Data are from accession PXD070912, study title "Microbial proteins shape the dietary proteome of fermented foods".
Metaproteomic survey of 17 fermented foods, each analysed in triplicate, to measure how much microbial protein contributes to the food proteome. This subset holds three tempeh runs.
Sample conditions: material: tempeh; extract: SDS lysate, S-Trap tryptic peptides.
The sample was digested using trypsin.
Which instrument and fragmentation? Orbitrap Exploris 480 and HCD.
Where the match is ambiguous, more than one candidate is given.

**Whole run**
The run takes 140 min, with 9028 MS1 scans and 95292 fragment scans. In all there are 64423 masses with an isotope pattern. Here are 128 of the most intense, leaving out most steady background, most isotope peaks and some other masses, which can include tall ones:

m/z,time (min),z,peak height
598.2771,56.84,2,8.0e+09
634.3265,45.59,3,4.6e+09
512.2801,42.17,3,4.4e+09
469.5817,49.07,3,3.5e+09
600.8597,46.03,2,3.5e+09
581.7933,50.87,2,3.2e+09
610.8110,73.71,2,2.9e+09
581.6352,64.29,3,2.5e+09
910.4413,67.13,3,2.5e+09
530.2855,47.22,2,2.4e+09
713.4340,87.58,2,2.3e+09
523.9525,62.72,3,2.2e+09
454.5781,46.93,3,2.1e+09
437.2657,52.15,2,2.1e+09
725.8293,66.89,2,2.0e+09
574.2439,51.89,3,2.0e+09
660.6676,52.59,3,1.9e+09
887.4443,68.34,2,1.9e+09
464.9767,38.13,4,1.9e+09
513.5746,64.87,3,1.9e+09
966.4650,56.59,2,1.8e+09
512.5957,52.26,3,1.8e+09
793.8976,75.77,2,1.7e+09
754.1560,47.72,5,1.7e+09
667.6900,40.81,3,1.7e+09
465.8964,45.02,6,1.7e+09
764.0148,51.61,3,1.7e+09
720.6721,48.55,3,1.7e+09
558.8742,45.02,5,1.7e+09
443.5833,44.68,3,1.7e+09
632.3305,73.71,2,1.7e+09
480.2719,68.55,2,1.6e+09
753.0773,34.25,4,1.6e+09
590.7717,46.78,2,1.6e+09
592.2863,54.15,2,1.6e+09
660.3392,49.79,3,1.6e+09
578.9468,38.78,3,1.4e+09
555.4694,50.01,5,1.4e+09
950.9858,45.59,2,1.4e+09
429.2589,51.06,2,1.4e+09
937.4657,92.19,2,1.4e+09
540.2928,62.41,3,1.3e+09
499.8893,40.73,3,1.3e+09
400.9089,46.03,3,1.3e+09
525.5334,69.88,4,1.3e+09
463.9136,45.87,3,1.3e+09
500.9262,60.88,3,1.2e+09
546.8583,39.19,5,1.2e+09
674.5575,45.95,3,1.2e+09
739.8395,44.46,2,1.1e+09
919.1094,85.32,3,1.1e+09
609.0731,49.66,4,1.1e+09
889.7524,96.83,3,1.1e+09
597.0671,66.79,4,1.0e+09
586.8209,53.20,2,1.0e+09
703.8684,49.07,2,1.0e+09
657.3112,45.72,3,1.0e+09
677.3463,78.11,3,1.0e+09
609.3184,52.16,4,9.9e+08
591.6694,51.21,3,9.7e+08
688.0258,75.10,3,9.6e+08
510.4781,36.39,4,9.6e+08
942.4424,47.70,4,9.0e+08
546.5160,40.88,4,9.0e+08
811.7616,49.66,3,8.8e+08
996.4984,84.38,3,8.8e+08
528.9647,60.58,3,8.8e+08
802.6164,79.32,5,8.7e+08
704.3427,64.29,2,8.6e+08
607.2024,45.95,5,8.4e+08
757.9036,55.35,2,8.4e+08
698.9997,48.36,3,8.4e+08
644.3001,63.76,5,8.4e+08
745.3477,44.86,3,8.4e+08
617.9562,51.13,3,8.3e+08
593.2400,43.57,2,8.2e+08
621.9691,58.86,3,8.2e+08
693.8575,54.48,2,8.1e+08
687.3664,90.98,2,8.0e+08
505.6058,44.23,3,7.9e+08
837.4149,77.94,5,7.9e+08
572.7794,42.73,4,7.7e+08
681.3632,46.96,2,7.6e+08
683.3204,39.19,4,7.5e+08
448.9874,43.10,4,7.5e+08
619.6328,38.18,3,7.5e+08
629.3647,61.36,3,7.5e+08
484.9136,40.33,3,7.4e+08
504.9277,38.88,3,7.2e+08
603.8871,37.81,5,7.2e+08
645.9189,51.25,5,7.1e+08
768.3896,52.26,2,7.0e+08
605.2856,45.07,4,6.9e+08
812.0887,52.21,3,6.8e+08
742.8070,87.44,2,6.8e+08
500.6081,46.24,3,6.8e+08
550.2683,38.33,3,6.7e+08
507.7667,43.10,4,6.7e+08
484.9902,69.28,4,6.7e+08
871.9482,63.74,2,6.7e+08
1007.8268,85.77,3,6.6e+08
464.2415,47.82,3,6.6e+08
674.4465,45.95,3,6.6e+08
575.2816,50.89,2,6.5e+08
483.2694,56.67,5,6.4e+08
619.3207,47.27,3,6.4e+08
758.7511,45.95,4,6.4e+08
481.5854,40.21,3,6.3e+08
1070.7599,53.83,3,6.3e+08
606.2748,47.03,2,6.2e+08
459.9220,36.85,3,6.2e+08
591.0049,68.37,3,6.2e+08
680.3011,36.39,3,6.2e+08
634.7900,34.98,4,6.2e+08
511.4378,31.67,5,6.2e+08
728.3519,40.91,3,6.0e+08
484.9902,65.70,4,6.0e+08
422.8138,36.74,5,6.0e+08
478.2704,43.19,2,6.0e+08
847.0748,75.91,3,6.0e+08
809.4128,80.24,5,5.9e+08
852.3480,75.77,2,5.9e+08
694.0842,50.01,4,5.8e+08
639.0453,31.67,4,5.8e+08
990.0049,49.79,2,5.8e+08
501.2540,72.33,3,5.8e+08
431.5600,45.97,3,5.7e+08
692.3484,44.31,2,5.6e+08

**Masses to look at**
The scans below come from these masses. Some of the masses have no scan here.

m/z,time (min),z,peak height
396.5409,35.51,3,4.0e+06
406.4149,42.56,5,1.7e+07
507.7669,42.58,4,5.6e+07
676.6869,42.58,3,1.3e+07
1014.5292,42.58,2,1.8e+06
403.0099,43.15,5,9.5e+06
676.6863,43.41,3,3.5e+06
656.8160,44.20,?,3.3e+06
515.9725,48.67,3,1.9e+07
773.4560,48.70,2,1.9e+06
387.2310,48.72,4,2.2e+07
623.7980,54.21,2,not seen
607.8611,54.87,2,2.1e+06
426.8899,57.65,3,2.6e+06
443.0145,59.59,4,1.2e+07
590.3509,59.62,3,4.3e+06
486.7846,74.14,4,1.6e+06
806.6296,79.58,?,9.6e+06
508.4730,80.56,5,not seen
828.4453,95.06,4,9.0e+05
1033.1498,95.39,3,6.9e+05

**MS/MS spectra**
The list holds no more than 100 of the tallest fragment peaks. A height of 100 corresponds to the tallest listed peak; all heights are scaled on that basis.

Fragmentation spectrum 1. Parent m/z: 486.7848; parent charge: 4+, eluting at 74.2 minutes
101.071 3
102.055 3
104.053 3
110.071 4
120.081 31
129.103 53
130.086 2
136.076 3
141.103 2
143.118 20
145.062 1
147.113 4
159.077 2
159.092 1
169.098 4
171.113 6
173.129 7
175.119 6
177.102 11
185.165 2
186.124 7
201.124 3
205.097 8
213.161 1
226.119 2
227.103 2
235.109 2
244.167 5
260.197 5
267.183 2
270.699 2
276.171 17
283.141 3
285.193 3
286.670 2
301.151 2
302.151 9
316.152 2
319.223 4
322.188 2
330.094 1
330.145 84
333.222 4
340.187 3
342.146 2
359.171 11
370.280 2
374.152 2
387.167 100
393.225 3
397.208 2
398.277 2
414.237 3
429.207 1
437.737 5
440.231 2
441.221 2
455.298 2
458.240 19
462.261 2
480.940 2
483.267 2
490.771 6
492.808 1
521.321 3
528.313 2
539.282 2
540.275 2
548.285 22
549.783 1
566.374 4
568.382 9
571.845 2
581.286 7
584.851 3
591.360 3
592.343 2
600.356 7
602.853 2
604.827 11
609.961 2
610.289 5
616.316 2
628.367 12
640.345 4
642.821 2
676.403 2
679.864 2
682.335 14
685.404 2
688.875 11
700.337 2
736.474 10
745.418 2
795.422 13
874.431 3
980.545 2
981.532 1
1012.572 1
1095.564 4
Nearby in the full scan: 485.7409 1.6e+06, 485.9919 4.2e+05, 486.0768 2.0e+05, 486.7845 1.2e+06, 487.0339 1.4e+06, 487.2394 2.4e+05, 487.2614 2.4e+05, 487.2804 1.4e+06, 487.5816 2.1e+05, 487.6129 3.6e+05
Call: AVGKVLPALN(+0.98)GKLTGMAFR
Match confidence: 99%
Other contenders: none found
Fragment matches:
| m/z | ion |
|---|---|
| 175.119 | y1 |
| 322.188 | y2 |
| 393.225 | y3 |
| 581.286 | y5 |
| 682.335 | y6 |
| 795.422 | y7 |
| 462.261 | y8^2+ |
| 980.545 | y9 |
| 490.771 | y9^2+ |
| 1095.564 | y10 |
| 548.285 | y10^2+ |
| 604.827 | y11^2+ |
| 640.345 | y12^2+ |
| 688.875 | y13^2+ |
| 745.418 | y14^2+ |
| 171.113 | b2 |
| 455.298 | b5 |
| 568.382 | b6 |
| 333.222 | b7^2+ |
| 736.474 | b8 |
| 539.282 | y10-H2O^2+ |
| 679.864 | y13-H2O^2+ |
| 143.118 | a2 |
| 285.193 | internal VGK |
| 301.151 | internal N(+0.98)GK |
| 397.208 | internal PALN(+0.98) |
| 398.277 | internal GKVL |
| 414.237 | internal LN(+0.98)GK |
| 104.053 | immonium M |
| 120.081 | immonium F |

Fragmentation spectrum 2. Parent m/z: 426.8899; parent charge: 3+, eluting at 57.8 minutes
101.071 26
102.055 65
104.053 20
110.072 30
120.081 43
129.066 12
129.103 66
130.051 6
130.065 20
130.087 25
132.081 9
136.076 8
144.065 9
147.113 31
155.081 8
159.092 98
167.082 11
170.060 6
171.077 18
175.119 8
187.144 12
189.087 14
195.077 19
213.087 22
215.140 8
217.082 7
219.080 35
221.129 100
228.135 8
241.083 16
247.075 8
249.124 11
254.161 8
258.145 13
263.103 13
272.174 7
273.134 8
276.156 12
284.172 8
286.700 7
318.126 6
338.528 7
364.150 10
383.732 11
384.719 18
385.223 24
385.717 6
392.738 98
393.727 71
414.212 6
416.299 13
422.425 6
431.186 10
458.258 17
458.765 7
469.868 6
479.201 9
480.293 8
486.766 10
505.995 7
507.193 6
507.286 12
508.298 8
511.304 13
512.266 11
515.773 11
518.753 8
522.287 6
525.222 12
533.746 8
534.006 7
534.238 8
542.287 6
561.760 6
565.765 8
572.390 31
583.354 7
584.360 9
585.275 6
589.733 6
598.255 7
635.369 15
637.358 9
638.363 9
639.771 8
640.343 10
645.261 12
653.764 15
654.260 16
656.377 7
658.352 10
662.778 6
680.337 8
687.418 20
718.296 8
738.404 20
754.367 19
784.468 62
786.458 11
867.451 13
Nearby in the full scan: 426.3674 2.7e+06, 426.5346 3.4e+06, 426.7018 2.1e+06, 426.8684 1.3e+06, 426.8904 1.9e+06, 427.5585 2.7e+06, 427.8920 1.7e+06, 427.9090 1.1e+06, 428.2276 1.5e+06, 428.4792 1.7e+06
Call: TFDMPDGVIRK
Match confidence: 99%
Other contenders: none found
Fragment matches:
| m/z | ion |
|---|---|
| 147.113 | y1 |
| 416.299 | y3 |
| 572.390 | y5 |
| 286.700 | y5^2+ |
| 687.418 | y6 |
| 784.468 | y7 |
| 392.738 | y7^2+ |
| 458.258 | y8^2+ |
| 515.773 | y9^2+ |
| 249.124 | b2 |
| 364.150 | b3 |
| 129.103 | y1-H2O |
| 130.087 | y1-NH3 |
| 383.732 | y7-H2O^2+ |
| 221.129 | a2 |
| 638.363 | internal PDGVIR |
| 104.053 | immonium M |
| 120.081 | immonium F |
Probably mixed in: INWIC(+57.02)NPVHK, 3+, precursor 427.56. Ions: b2 228.135, y2 284.172, b3 414.212, y4 480.293, y6 754.367, y7 867.451

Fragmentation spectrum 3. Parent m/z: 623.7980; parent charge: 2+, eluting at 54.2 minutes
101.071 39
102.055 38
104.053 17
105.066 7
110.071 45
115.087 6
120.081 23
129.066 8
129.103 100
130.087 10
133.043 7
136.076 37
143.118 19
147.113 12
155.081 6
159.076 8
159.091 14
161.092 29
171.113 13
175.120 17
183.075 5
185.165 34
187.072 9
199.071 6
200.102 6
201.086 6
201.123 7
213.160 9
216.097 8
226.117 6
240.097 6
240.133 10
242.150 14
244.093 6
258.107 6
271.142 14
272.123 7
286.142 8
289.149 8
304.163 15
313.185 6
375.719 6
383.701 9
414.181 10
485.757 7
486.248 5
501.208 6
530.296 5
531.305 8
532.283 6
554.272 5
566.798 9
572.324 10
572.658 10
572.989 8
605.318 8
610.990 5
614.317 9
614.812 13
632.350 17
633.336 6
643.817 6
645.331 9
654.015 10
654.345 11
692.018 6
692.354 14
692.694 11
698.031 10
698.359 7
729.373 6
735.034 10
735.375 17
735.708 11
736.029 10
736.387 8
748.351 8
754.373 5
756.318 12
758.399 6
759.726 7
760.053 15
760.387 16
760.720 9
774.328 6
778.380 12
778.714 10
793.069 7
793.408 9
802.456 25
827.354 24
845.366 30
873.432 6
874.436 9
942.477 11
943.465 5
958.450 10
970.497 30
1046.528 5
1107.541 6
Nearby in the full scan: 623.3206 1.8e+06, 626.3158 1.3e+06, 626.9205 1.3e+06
Call: AVDQSDASAIQAA
Match confidence: 85%
Other contenders: anything else [15%]
Fragment matches:
| m/z | ion |
|---|---|
| 161.092 | y2 |
| 289.149 | y3 |
| 171.113 | b2 |
| 286.142 | b3 |
| 774.328 | b8 |
| 845.366 | b9 |
| 958.450 | b10 |
| 271.142 | y3-H2O |
| 272.123 | y3-NH3 |
| 614.317 | y7-NH3 |
| 756.318 | b8-H2O |
| 827.354 | b9-H2O |
| 143.118 | a2 |
| 101.071 | immonium Q |

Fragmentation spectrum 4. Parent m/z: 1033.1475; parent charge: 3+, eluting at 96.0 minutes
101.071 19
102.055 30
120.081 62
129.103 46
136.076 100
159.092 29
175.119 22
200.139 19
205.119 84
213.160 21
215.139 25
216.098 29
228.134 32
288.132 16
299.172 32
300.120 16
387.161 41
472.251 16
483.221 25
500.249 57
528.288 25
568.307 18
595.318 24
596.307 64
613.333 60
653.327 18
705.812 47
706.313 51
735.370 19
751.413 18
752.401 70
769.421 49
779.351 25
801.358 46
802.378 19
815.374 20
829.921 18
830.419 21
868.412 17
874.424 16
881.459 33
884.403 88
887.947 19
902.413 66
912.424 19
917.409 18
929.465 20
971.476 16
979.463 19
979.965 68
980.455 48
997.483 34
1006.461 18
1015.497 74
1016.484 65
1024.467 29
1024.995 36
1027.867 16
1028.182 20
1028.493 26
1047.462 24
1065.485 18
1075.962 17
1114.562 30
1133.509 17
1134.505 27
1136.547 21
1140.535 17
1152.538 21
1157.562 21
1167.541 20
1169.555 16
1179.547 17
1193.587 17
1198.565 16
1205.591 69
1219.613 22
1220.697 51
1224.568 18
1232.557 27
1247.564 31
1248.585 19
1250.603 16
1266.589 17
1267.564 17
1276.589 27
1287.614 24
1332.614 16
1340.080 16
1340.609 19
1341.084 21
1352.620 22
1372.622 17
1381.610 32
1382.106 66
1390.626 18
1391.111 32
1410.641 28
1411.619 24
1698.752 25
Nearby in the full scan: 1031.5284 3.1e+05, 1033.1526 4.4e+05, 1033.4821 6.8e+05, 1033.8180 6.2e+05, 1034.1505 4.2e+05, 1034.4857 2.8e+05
Call: NTGNLLGVC(+57.02)GM(+15.99)NYFASYPTKEESETLVS
Match confidence: 99%
Other contenders: none found
Fragment matches:
| m/z | ion |
|---|---|
| 205.119 | y2 |
| 1219.613 | y11 |
| 216.098 | b2 |
| 387.161 | b4 |
| 500.249 | b5 |
| 613.333 | b6 |
| 769.421 | b8 |
| 929.465 | b9 |
| 1133.509 | b11 |
| 1247.564 | b12 |
| 1410.641 | b13 |
| 1167.541 | b21^2+ |
| 1340.080 | b24^2+ |
| 1390.626 | b25^2+ |
| 917.409 | y16-NH3^2+ |
| 1047.462 | y18-H2O^2+ |
| 1075.962 | y19-H2O^2+ |
| 483.221 | b5-NH3 |
| 595.318 | b6-H2O |
| 596.307 | b6-NH3 |
| 653.327 | b7-NH3 |
| 751.413 | b8-H2O |
| 752.401 | b8-NH3 |
| 912.424 | b9-NH3 |
| 1698.752 | b16-NH3 |
| 1381.610 | b25-H2O^2+ |
| 1382.106 | b25-NH3^2+ |
| 472.251 | a5 |
| 102.055 | immonium E |
| 120.081 | immonium F |
| 136.076 | immonium Y |

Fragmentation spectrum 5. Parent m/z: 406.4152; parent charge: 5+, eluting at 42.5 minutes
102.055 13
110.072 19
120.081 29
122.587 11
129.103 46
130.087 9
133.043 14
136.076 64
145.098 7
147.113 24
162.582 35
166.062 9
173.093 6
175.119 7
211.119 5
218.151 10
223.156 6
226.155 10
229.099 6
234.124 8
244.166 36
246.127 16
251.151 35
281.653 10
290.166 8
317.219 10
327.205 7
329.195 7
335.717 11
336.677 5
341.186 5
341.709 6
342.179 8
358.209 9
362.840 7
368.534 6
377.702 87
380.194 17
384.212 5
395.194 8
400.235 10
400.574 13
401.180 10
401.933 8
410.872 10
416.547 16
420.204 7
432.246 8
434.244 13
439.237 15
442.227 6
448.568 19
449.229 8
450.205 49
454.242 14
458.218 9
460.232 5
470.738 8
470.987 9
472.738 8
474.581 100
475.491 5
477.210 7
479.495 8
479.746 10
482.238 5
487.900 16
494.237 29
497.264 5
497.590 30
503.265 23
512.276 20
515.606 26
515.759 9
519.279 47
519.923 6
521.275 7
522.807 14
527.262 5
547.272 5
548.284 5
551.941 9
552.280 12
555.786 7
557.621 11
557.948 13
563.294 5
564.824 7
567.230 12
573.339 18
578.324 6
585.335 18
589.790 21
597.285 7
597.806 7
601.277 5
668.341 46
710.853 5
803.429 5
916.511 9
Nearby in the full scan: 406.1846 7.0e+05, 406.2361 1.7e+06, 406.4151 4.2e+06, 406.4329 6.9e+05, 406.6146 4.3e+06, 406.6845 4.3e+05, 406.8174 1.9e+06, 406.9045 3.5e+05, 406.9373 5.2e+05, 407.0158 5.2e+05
Call: LHENIARPSRADFYNPK
Match confidence: 99%
Other contenders: none found
Fragment matches:
| m/z | ion |
|---|---|
| 147.113 | y1 |
| 244.166 | y2 |
| 122.587 | y2^2+ |
| 358.209 | y3 |
| 521.275 | y4 |
| 668.341 | y5 |
| 597.806 | y10^2+ |
| 474.581 | y12^3+ |
| 512.276 | y13^3+ |
| 251.151 | b2 |
| 380.194 | b3 |
| 494.237 | b4 |
| 454.242 | b12^3+ |
| 503.265 | b13^3+ |
| 557.621 | b14^3+ |
| 129.103 | y1-H2O |
| 130.087 | y1-NH3 |
| 226.155 | y2-H2O |
| 341.186 | y3-NH3 |
| 477.210 | b4-NH3 |
| 223.156 | a2 |
| 527.262 | internal PSRAD |
| 102.055 | immonium E |
| 110.072 | immonium H |
| 120.081 | immonium F |
| 136.076 | immonium Y |

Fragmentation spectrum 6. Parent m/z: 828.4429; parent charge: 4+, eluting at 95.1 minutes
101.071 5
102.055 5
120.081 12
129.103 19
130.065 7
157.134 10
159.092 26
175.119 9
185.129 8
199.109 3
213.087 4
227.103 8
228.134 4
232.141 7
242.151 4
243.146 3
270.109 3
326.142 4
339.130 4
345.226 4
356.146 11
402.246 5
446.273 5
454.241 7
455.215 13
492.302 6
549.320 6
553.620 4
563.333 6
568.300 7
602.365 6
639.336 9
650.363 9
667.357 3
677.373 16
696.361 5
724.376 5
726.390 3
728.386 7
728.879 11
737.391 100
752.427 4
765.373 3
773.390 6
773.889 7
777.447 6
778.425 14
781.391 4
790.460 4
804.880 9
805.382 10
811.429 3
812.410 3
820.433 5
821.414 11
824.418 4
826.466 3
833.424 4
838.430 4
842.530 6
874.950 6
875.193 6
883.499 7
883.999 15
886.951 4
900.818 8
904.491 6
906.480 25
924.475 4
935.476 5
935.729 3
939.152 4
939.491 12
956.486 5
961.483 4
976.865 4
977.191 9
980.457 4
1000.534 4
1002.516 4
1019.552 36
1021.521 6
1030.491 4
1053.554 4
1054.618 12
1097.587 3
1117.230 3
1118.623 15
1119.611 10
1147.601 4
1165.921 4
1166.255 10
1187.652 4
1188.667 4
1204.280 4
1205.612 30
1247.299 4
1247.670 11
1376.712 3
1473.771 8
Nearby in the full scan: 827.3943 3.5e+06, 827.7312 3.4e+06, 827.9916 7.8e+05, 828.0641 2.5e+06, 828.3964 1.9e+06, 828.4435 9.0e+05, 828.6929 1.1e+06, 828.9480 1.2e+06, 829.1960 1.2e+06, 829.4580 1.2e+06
Call: IKGTVVLMPKNELEVNPDGSAVDNLNAFLGR
Match confidence: 90%
Other contenders: none found
Fragment matches:
| m/z | ion |
|---|---|
| 175.119 | y1 |
| 232.141 | y2 |
| 345.226 | y3 |
| 492.302 | y4 |
| 563.333 | y5 |
| 677.373 | y6 |
| 790.460 | y7 |
| 904.491 | y8 |
| 667.357 | y13^2+ |
| 773.390 | y15^2+ |
| 842.530 | b8 |
| 826.466 | b15^2+ |
| 883.499 | b16^2+ |
| 1002.516 | y9-NH3 |
| 821.414 | y16-H2O^2+ |
| 935.476 | y18-H2O^2+ |
| 102.055 | immonium E |
| 120.081 | immonium F |
| 773.889 | y15^2+ isotope |

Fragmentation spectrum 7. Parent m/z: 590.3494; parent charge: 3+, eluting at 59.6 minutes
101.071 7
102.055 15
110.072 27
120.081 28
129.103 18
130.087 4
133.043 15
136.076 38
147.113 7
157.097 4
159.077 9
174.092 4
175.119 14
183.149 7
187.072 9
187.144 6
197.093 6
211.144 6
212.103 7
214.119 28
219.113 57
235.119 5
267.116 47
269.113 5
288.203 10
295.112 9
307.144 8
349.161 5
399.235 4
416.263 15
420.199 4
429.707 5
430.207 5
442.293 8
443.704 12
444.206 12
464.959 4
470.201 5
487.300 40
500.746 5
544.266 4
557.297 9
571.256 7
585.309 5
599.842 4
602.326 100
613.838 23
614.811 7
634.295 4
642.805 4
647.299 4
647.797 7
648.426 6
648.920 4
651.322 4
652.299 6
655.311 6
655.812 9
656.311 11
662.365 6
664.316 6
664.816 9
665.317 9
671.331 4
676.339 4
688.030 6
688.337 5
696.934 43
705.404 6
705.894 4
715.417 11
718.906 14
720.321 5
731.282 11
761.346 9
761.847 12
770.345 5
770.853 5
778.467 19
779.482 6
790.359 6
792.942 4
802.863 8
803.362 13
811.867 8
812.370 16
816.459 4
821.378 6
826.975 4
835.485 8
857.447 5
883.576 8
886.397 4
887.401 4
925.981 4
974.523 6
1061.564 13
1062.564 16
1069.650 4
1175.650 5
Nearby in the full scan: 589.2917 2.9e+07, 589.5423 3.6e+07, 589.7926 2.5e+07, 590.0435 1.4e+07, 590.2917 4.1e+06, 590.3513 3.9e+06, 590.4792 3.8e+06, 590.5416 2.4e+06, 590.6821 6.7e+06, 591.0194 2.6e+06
Call: VNYPIIADPKREIIK
Match confidence: 98%
Other contenders: none found
Fragment matches:
| m/z | ion |
|---|---|
| 147.113 | y1 |
| 187.144 | y3^2+ |
| 883.576 | y7 |
| 442.293 | y7^2+ |
| 1069.650 | y9 |
| 696.934 | y12^2+ |
| 464.959 | y12^3+ |
| 778.467 | y13^2+ |
| 835.485 | y14^2+ |
| 214.119 | b2 |
| 129.103 | y1-H2O |
| 130.087 | y1-NH3 |
| 826.975 | y14-NH3^2+ |
| 197.093 | b2-NH3 |
| 102.055 | immonium E |
| 136.076 | immonium Y |
Probably mixed in: YMPNHAMTPHISGTTIDAQLR, 4+, precursor 589.29. Ions: y1 175.119, y2 288.203, b2 295.112, y3 416.263, y4 487.300, y5 602.326, y6 715.417, y7 816.459, y9 974.523, y10 1061.564

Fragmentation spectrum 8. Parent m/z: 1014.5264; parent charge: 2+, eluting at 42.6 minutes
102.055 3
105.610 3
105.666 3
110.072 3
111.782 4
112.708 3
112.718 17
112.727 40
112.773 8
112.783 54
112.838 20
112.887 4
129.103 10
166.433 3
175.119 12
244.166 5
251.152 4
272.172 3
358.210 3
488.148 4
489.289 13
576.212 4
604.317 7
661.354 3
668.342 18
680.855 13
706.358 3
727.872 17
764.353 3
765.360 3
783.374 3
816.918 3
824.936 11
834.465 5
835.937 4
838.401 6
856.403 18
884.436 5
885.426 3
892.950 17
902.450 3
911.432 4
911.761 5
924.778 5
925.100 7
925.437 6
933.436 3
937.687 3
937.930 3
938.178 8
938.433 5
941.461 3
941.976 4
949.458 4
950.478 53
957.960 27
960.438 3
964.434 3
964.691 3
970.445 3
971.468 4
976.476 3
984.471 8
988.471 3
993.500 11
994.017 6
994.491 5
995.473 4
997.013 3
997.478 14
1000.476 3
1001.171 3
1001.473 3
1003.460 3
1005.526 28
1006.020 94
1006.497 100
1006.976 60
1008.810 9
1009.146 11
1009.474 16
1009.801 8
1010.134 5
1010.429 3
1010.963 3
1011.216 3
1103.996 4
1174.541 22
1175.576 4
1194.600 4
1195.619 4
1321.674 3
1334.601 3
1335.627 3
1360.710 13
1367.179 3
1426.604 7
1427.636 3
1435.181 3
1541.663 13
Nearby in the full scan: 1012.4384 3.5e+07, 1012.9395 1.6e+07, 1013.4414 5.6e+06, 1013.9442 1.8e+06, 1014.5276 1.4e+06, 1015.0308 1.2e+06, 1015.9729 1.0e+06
Same neutral mass as scan 5, at another charge and at about the same time. Recurring here: scan 5's b2, y2, y3 and y5.
Call: LHENIARPSRADFYNPK
Match confidence: 99%
Other contenders: none found
Fragment matches:
| m/z | ion |
|---|---|
| 244.166 | y2 |
| 358.210 | y3 |
| 668.342 | y5 |
| 783.374 | y6 |
| 1194.600 | y10 |
| 824.936 | y14^2+ |
| 251.152 | b2 |
| 834.465 | b7 |
| 1360.710 | b12 |
| 680.855 | b12^2+ |
| 835.937 | b14^2+ |
| 892.950 | b15^2+ |
| 941.461 | b16^2+ |
| 129.103 | y1-H2O |
| 765.360 | y6-H2O |
| 993.500 | y8-NH3 |
| 949.458 | y16-NH3^2+ |
| 884.436 | b15-NH3^2+ |
| 1005.526 | precursor-H2O^2+ |
| 1006.020 | precursor-NH3^2+ |
| 102.055 | immonium E |
| 110.072 | immonium H |

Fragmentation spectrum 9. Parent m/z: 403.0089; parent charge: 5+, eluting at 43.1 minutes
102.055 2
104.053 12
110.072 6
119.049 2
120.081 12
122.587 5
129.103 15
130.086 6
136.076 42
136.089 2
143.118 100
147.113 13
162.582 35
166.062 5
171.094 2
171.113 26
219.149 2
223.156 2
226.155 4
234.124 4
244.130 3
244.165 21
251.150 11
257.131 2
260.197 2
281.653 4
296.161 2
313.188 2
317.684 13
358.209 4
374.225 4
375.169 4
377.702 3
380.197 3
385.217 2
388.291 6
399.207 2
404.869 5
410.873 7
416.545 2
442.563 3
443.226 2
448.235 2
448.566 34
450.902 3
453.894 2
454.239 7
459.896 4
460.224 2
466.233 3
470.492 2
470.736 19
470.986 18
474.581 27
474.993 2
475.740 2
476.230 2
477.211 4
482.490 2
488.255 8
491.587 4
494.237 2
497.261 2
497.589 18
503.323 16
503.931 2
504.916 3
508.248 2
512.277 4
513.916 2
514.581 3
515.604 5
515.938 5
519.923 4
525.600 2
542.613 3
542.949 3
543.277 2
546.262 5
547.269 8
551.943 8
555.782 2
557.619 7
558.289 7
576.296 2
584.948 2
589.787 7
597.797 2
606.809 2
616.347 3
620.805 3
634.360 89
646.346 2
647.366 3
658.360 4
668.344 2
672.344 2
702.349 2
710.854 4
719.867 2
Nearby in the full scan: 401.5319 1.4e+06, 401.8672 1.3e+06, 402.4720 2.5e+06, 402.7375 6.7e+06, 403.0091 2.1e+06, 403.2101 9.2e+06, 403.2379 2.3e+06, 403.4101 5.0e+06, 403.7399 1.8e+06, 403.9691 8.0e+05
Relative to scan 8, the neutral mass is about 17.03 Da lighter. The peaks in common include scan 8's b2, y2, y3 and y5. Moved by the same mass, divided by the ion's charge: that scan's b12^2+ to 672.344.
Call: LHEN(-17.03)IARPSRADFYNPK
Match confidence: 55%
Other contenders: anything else [45%]
Fragment matches:
| m/z | ion |
|---|---|
| 147.113 | y1 |
| 244.165 | y2 |
| 122.587 | y2^2+ |
| 358.209 | y3 |
| 668.344 | y5 |
| 597.797 | y10^2+ |
| 450.902 | y11^3+ |
| 474.581 | y12^3+ |
| 512.277 | y13^3+ |
| 251.150 | b2 |
| 380.197 | b3 |
| 477.211 | b4 |
| 672.344 | b12^2+ |
| 448.566 | b12^3+ |
| 497.589 | b13^3+ |
| 551.943 | b14^3+ |
| 129.103 | y1-H2O |
| 130.086 | y1-NH3 |
| 226.155 | y2-H2O |
| 171.094 | y3-NH3^2+ |
| 223.156 | a2 |
| 375.169 | internal YNP |
| 102.055 | immonium E |
| 110.072 | immonium H |
| 120.081 | immonium F |
| 136.076 | immonium Y |

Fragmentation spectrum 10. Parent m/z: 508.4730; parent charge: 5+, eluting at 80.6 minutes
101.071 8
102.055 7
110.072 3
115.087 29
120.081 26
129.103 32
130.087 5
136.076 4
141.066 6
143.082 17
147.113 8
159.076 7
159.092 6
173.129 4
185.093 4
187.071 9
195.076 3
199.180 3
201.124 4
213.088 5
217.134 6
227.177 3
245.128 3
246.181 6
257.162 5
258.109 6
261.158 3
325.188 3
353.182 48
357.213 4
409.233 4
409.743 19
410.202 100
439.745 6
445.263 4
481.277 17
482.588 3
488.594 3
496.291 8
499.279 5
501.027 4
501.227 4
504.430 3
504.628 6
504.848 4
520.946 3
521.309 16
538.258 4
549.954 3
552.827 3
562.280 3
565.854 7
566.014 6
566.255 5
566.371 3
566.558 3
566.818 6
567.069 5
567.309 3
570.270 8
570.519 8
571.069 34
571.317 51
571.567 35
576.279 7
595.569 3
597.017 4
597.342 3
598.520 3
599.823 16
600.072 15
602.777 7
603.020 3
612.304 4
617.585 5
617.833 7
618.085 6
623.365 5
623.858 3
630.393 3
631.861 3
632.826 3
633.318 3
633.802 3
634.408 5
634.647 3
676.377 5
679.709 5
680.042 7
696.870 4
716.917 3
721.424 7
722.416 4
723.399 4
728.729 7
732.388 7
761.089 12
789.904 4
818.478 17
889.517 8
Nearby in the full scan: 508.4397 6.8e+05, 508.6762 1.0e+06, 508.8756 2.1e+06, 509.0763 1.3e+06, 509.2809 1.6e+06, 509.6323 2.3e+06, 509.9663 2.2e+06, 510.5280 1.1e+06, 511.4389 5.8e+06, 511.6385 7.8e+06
Call: AADPFAKKDWYDIKAPSLFQVK
Match confidence: 99%
Other contenders: none found
Fragment matches:
| m/z | ion |
|---|---|
| 147.113 | y1 |
| 246.181 | y2 |
| 521.309 | y4 |
| 261.158 | y4^2+ |
| 721.424 | y6 |
| 818.478 | y7 |
| 409.743 | y7^2+ |
| 889.517 | y8 |
| 445.263 | y8^2+ |
| 565.854 | y10^2+ |
| 623.365 | y11^2+ |
| 679.709 | y17^3+ |
| 728.729 | y18^3+ |
| 761.089 | y19^3+ |
| 143.082 | b2 |
| 258.109 | b3 |
| 129.103 | y1-H2O |
| 130.087 | y1-NH3 |
| 357.213 | y3-NH3 |
| 115.087 | a2 |
| 101.071 | immonium Q |
| 120.081 | immonium F |
| 136.076 | immonium Y |
| 159.092 | immonium W |
| 680.042 | y17^3+ isotope |

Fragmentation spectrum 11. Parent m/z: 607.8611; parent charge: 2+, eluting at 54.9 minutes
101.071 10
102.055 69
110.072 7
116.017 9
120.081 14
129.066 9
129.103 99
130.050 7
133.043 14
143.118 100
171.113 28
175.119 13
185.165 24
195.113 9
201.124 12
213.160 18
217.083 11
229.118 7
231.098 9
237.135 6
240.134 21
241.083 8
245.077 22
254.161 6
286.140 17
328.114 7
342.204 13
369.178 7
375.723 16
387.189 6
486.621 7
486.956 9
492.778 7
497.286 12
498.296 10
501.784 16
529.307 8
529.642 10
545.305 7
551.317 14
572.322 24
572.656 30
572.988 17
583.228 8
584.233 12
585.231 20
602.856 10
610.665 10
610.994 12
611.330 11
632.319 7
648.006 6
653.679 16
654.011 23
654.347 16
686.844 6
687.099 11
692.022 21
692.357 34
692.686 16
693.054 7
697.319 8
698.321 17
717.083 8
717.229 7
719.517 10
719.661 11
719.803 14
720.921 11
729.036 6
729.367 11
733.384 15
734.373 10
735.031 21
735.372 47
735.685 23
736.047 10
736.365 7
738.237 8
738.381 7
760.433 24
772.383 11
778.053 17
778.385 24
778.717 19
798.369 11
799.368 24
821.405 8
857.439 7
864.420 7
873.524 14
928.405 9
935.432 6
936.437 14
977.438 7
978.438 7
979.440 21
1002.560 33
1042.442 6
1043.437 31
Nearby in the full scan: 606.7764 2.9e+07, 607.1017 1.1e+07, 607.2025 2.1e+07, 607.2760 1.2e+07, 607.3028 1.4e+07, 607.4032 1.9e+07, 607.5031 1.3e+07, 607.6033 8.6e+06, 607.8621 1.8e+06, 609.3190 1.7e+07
Call: IVELSKEQIR
Match confidence: 45%
Other contenders: IVEISKEQIR [45%]
Fragment matches under the best match:
| m/z | ion |
|---|---|
| 175.119 | y1 |
| 545.305 | y4 |
| 760.433 | y6 |
| 873.524 | y7 |
| 1002.560 | y8 |
| 501.784 | y8^2+ |
| 551.317 | y9^2+ |
| 213.160 | b2 |
| 342.204 | b3 |
| 492.778 | y8-H2O^2+ |
| 185.165 | a2 |
| 101.071 | immonium Q |
| 102.055 | immonium E |

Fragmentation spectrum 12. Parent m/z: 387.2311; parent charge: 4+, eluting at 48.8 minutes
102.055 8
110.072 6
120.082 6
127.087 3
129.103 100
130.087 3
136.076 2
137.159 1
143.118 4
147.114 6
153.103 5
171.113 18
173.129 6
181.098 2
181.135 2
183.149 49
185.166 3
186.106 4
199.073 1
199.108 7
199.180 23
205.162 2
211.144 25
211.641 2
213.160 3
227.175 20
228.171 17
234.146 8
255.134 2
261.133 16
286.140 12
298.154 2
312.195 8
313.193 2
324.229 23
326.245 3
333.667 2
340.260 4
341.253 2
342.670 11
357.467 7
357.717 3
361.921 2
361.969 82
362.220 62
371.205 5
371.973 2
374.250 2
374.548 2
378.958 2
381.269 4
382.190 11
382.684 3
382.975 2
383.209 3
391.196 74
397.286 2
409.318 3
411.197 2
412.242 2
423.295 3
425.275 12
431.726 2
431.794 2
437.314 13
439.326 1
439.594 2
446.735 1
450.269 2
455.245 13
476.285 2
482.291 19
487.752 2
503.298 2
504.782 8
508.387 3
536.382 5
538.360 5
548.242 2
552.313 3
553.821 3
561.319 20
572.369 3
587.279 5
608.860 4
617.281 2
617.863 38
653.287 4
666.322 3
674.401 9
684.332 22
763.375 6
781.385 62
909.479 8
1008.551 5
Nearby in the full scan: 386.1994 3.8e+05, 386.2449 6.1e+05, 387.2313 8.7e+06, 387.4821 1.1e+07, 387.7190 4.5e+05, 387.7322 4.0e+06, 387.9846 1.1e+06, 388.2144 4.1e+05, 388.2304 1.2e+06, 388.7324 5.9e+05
Call: TPILIVKPPSEHSK
Match confidence: 99%
Other contenders: none found
Fragment matches:
| m/z | ion |
|---|---|
| 147.114 | y1 |
| 234.146 | y2 |
| 371.205 | y3 |
| 186.106 | y3^2+ |
| 587.279 | y5 |
| 684.332 | y6 |
| 342.670 | y6^2+ |
| 781.385 | y7 |
| 391.196 | y7^2+ |
| 261.133 | y7^3+ |
| 909.479 | y8 |
| 455.245 | y8^2+ |
| 1008.551 | y9 |
| 504.782 | y9^2+ |
| 561.319 | y10^2+ |
| 374.548 | y10^3+ |
| 617.863 | y11^2+ |
| 412.242 | y11^3+ |
| 674.401 | y12^2+ |
| 482.291 | y13^3+ |
| 361.969 | y13^4+ |
| 199.108 | b2 |
| 312.195 | b3 |
| 425.275 | b4 |
| 538.360 | b5 |
| 431.794 | b8^2+ |
| 129.103 | y1-H2O |
| 130.087 | y1-NH3 |
| 666.322 | y6-H2O |
| 333.667 | y6-H2O^2+ |
| 763.375 | y7-H2O |
| 382.190 | y7-H2O^2+ |
| 382.684 | y7-NH3^2+ |
| 446.735 | y8-NH3^2+ |
| 552.313 | y10-H2O^2+ |
| 608.860 | y11-H2O^2+ |
| 181.098 | b2-H2O |
| 171.113 | a2 |
| 382.975 | precursor-NH3^4+ |
| 183.149 | internal PI-CO |
| 185.166 | internal IV-CO |
| 199.180 | internal IL-CO |
| 211.144 | internal PI |
| 213.160 | internal IV |
| 227.175 | internal IL |
| 228.171 | internal VK |
| 324.229 | internal PIL |
| 326.245 | internal LIV |
| 340.260 | internal ILI |
| 341.253 | internal IVK |
| 437.314 | internal PILI |
| 439.326 | internal ILIV |
| 536.382 | internal PILIV |
| 102.055 | immonium E |
| 110.072 | immonium H |
| 362.220 | y13^4+ isotope |

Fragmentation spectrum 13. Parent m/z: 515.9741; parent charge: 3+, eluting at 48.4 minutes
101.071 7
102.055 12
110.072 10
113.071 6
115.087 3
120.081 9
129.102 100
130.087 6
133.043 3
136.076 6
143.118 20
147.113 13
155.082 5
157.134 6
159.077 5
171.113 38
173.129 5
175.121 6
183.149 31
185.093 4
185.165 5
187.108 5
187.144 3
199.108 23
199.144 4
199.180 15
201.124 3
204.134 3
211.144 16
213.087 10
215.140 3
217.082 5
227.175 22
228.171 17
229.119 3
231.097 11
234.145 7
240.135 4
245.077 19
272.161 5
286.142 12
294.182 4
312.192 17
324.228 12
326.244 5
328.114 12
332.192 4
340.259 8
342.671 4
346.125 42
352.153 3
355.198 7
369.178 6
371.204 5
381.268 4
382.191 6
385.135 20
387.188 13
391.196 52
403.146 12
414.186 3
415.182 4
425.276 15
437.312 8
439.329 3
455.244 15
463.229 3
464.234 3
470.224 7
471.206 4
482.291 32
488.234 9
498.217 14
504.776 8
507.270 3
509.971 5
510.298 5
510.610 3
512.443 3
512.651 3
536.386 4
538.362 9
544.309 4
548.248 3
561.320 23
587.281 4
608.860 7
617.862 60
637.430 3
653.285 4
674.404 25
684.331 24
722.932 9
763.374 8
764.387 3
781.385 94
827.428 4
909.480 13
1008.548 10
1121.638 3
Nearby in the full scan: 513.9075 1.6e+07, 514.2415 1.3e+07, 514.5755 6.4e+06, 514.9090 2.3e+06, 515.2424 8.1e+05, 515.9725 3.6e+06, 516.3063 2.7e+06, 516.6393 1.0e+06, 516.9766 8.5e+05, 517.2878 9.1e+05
The same neutral mass as scan 12, at another charge and at about the same time. The peaks in common include that scan's y8, y8^2+, y9, y9^2+, y10^2+, y11^2+, y12^2+ and y13^3+.
Call: TPILIVKPPSEHSK
Match confidence: 99%
Other contenders: none found
Fragment matches:
| m/z | ion |
|---|---|
| 147.113 | y1 |
| 234.145 | y2 |
| 371.204 | y3 |
| 587.281 | y5 |
| 684.331 | y6 |
| 342.671 | y6^2+ |
| 781.385 | y7 |
| 391.196 | y7^2+ |
| 909.480 | y8 |
| 455.244 | y8^2+ |
| 1008.548 | y9 |
| 504.776 | y9^2+ |
| 1121.638 | y10 |
| 561.320 | y10^2+ |
| 617.862 | y11^2+ |
| 674.404 | y12^2+ |
| 722.932 | y13^2+ |
| 482.291 | y13^3+ |
| 199.108 | b2 |
| 312.192 | b3 |
| 425.276 | b4 |
| 538.362 | b5 |
| 637.430 | b6 |
| 129.102 | y1-H2O |
| 130.087 | y1-NH3 |
| 763.374 | y7-H2O |
| 382.191 | y7-H2O^2+ |
| 608.860 | y11-H2O^2+ |
| 294.182 | b3-H2O |
| 171.113 | a2 |
| 509.971 | precursor-H2O^3+ |
| 510.298 | precursor-NH3^3+ |
| 183.149 | internal PI-CO |
| 185.093 | internal PS |
| 199.180 | internal IL-CO |
| 211.144 | internal PI |
| 217.082 | internal SE |
| 227.175 | internal IL |
| 228.171 | internal VK |
| 324.228 | internal PIL |
| 326.244 | internal LIV |
| 340.259 | internal ILI |
| 437.312 | internal PILI |
| 439.329 | internal ILIV |
| 548.248 | internal PPSEH |
| 102.055 | immonium E |
| 110.072 | immonium H |

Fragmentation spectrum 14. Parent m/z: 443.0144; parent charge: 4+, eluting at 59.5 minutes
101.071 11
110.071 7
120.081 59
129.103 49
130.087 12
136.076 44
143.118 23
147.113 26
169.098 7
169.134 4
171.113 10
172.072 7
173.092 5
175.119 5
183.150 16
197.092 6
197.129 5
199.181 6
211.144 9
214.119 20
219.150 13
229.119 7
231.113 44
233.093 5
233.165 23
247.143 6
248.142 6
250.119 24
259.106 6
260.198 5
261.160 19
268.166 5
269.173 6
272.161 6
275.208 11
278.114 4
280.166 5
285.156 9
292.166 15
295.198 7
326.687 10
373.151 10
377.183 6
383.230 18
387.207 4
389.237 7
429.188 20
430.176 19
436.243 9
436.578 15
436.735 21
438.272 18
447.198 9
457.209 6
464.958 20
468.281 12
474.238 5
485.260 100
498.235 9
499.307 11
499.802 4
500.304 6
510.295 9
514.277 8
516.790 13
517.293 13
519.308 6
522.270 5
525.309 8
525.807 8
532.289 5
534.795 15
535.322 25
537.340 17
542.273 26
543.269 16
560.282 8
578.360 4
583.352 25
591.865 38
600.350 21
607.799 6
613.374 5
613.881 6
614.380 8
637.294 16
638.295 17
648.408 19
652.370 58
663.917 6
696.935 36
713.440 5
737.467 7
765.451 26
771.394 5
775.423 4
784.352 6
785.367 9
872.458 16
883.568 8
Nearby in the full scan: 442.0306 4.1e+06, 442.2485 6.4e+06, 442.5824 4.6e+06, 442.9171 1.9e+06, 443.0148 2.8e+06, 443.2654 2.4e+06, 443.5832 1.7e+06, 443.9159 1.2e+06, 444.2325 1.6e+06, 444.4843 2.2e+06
Same neutral mass as scan 7, at another charge and at about the same time. The peaks in common include that scan's b2, y1, y7, y12^2+ and y12^3+.
Call: VNYPIIADPKREIIK
Match confidence: 99%
Other contenders: none found
Fragment matches:
| m/z | ion |
|---|---|
| 147.113 | y1 |
| 260.198 | y2 |
| 883.568 | y7 |
| 295.198 | y7^3+ |
| 499.802 | y8^2+ |
| 535.322 | y9^2+ |
| 591.865 | y10^2+ |
| 648.408 | y11^2+ |
| 696.935 | y12^2+ |
| 464.958 | y12^3+ |
| 519.308 | y13^3+ |
| 214.119 | b2 |
| 377.183 | b3 |
| 474.238 | b4 |
| 129.103 | y1-H2O |
| 130.087 | y1-NH3 |
| 583.352 | y10-NH3^2+ |
| 197.092 | b2-NH3 |
| 457.209 | b4-NH3 |
| 510.295 | internal PIIAD |
| 737.467 | internal PKREII |
| 136.076 | immonium Y |

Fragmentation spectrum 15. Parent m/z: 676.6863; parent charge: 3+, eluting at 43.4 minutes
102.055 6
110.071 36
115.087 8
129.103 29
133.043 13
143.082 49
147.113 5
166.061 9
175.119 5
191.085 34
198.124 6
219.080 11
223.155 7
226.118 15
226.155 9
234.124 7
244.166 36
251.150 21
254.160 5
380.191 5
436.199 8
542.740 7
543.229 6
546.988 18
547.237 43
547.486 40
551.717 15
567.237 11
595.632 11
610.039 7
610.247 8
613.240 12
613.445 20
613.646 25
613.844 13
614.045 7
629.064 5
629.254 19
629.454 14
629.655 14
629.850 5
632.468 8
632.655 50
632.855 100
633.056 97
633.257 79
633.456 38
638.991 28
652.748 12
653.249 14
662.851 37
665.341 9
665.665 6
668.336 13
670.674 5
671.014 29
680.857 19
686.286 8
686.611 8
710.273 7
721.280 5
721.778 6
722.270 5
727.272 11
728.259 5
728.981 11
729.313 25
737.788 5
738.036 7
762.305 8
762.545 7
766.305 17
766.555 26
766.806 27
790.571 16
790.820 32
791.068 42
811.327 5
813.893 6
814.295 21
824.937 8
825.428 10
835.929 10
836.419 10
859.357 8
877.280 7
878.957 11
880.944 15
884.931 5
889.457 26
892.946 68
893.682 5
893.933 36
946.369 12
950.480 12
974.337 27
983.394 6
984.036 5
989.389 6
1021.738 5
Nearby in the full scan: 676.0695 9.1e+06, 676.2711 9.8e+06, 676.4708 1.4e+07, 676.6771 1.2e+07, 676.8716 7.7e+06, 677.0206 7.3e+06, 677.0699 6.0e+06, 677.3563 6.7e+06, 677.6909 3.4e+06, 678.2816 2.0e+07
Same neutral mass as scan 8, in a different charge state. Shared peaks include scan 8's b2, b12^2+, b14^2+, b15^2+, y2, y5 and y14^2+.
Call: LHENIARPSRADFYNPK
Match confidence: 90%
Other contenders: none found
Fragment matches:
| m/z | ion |
|---|---|
| 147.113 | y1 |
| 244.166 | y2 |
| 668.336 | y5 |
| 824.937 | y14^2+ |
| 889.457 | y15^2+ |
| 638.991 | y16^3+ |
| 251.150 | b2 |
| 380.191 | b3 |
| 680.857 | b12^2+ |
| 835.929 | b14^2+ |
| 892.946 | b15^2+ |
| 129.103 | y1-H2O |
| 226.155 | y2-H2O |
| 880.944 | y15-NH3^2+ |
| 223.155 | a2 |
| 670.674 | precursor-H2O^3+ |
| 671.014 | precursor-NH3^3+ |
| 102.055 | immonium E |
| 110.071 | immonium H |

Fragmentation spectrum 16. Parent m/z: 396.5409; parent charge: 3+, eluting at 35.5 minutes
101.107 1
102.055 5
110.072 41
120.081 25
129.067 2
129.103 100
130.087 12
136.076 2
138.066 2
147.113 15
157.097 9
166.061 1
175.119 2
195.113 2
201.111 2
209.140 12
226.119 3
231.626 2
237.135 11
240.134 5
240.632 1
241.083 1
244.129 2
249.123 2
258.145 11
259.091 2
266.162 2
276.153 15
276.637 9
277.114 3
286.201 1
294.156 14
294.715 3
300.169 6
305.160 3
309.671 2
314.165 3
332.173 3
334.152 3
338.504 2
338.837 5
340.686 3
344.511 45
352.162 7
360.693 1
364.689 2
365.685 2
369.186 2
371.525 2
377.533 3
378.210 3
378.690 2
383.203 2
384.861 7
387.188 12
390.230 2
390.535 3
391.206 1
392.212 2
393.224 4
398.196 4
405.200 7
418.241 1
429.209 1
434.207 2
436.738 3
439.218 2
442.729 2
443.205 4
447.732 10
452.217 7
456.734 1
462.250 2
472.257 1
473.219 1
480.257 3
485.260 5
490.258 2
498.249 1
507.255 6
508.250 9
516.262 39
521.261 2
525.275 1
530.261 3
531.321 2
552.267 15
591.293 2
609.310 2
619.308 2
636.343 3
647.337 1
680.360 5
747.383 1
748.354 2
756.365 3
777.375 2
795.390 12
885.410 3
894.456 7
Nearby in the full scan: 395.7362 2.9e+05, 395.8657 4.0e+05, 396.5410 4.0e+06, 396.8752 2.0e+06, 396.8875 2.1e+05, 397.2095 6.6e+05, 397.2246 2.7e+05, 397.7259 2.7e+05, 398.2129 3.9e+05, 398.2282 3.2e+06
Call: GVHVDKFEEK
Match confidence: 99%
Other contenders: none found
Fragment matches:
| m/z | ion |
|---|---|
| 147.113 | y1 |
| 276.153 | y2 |
| 405.200 | y3 |
| 552.267 | y4 |
| 276.637 | y4^2+ |
| 680.360 | y5 |
| 340.686 | y5^2+ |
| 795.390 | y6 |
| 398.196 | y6^2+ |
| 894.456 | y7 |
| 447.732 | y7^2+ |
| 516.262 | y8^2+ |
| 344.511 | y8^3+ |
| 377.533 | y9^3+ |
| 157.097 | b2 |
| 294.156 | b3 |
| 393.224 | b4 |
| 508.250 | b5 |
| 636.343 | b6 |
| 392.212 | b7^2+ |
| 456.734 | b8^2+ |
| 130.087 | y1-NH3 |
| 258.145 | y2-H2O |
| 387.188 | y3-H2O |
| 332.173 | y5-NH3^2+ |
| 777.375 | y6-H2O |
| 439.218 | y7-NH3^2+ |
| 507.255 | y8-H2O^2+ |
| 309.671 | b6-H2O^2+ |
| 383.203 | b7-H2O^2+ |
| 129.103 | a2 |
| 266.162 | a3 |
| 480.257 | a5 |
| 390.535 | precursor-H2O^3+ |
| 209.140 | internal VH-CO |
| 237.135 | internal VH |
| 241.083 | internal EE-H2O |
| 244.129 | internal DK |
| 259.091 | internal EE |
| 352.162 | internal HVD |
| 101.107 | immonium K |
| 102.055 | immonium E |
| 110.072 | immonium H |
| 120.081 | immonium F |

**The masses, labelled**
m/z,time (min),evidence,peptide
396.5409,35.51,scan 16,GVHVDKFEEK
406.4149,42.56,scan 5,LHENIARPSRADFYNPK
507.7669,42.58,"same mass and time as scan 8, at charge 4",LHENIARPSRADFYNPK
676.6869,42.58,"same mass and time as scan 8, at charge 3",LHENIARPSRADFYNPK
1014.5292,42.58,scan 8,LHENIARPSRADFYNPK
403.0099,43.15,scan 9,LHEN(-17.03)IARPSRADFYNPK (uncertain)
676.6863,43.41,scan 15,LHENIARPSRADFYNPK
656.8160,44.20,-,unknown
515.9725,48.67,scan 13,TPILIVKPPSEHSK
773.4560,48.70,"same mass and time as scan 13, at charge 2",TPILIVKPPSEHSK
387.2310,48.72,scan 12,TPILIVKPPSEHSK
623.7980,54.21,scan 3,AVDQSDASAIQAA
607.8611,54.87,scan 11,IVELSKEQIR (I or L uncertain)
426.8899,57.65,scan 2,TFDMPDGVIRK
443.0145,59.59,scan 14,VNYPIIADPKREIIK
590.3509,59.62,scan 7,VNYPIIADPKREIIK
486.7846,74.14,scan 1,AVGKVLPALN(+0.98)GKLTGMAFR
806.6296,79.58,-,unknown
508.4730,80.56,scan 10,AADPFAKKDWYDIKAPSLFQVK
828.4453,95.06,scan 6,IKGTVVLMPKNELEVNPDGSAVDNLNAFLGR
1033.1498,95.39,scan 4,NTGNLLGVC(+57.02)GM(+15.99)NYFASYPTKEESETLVS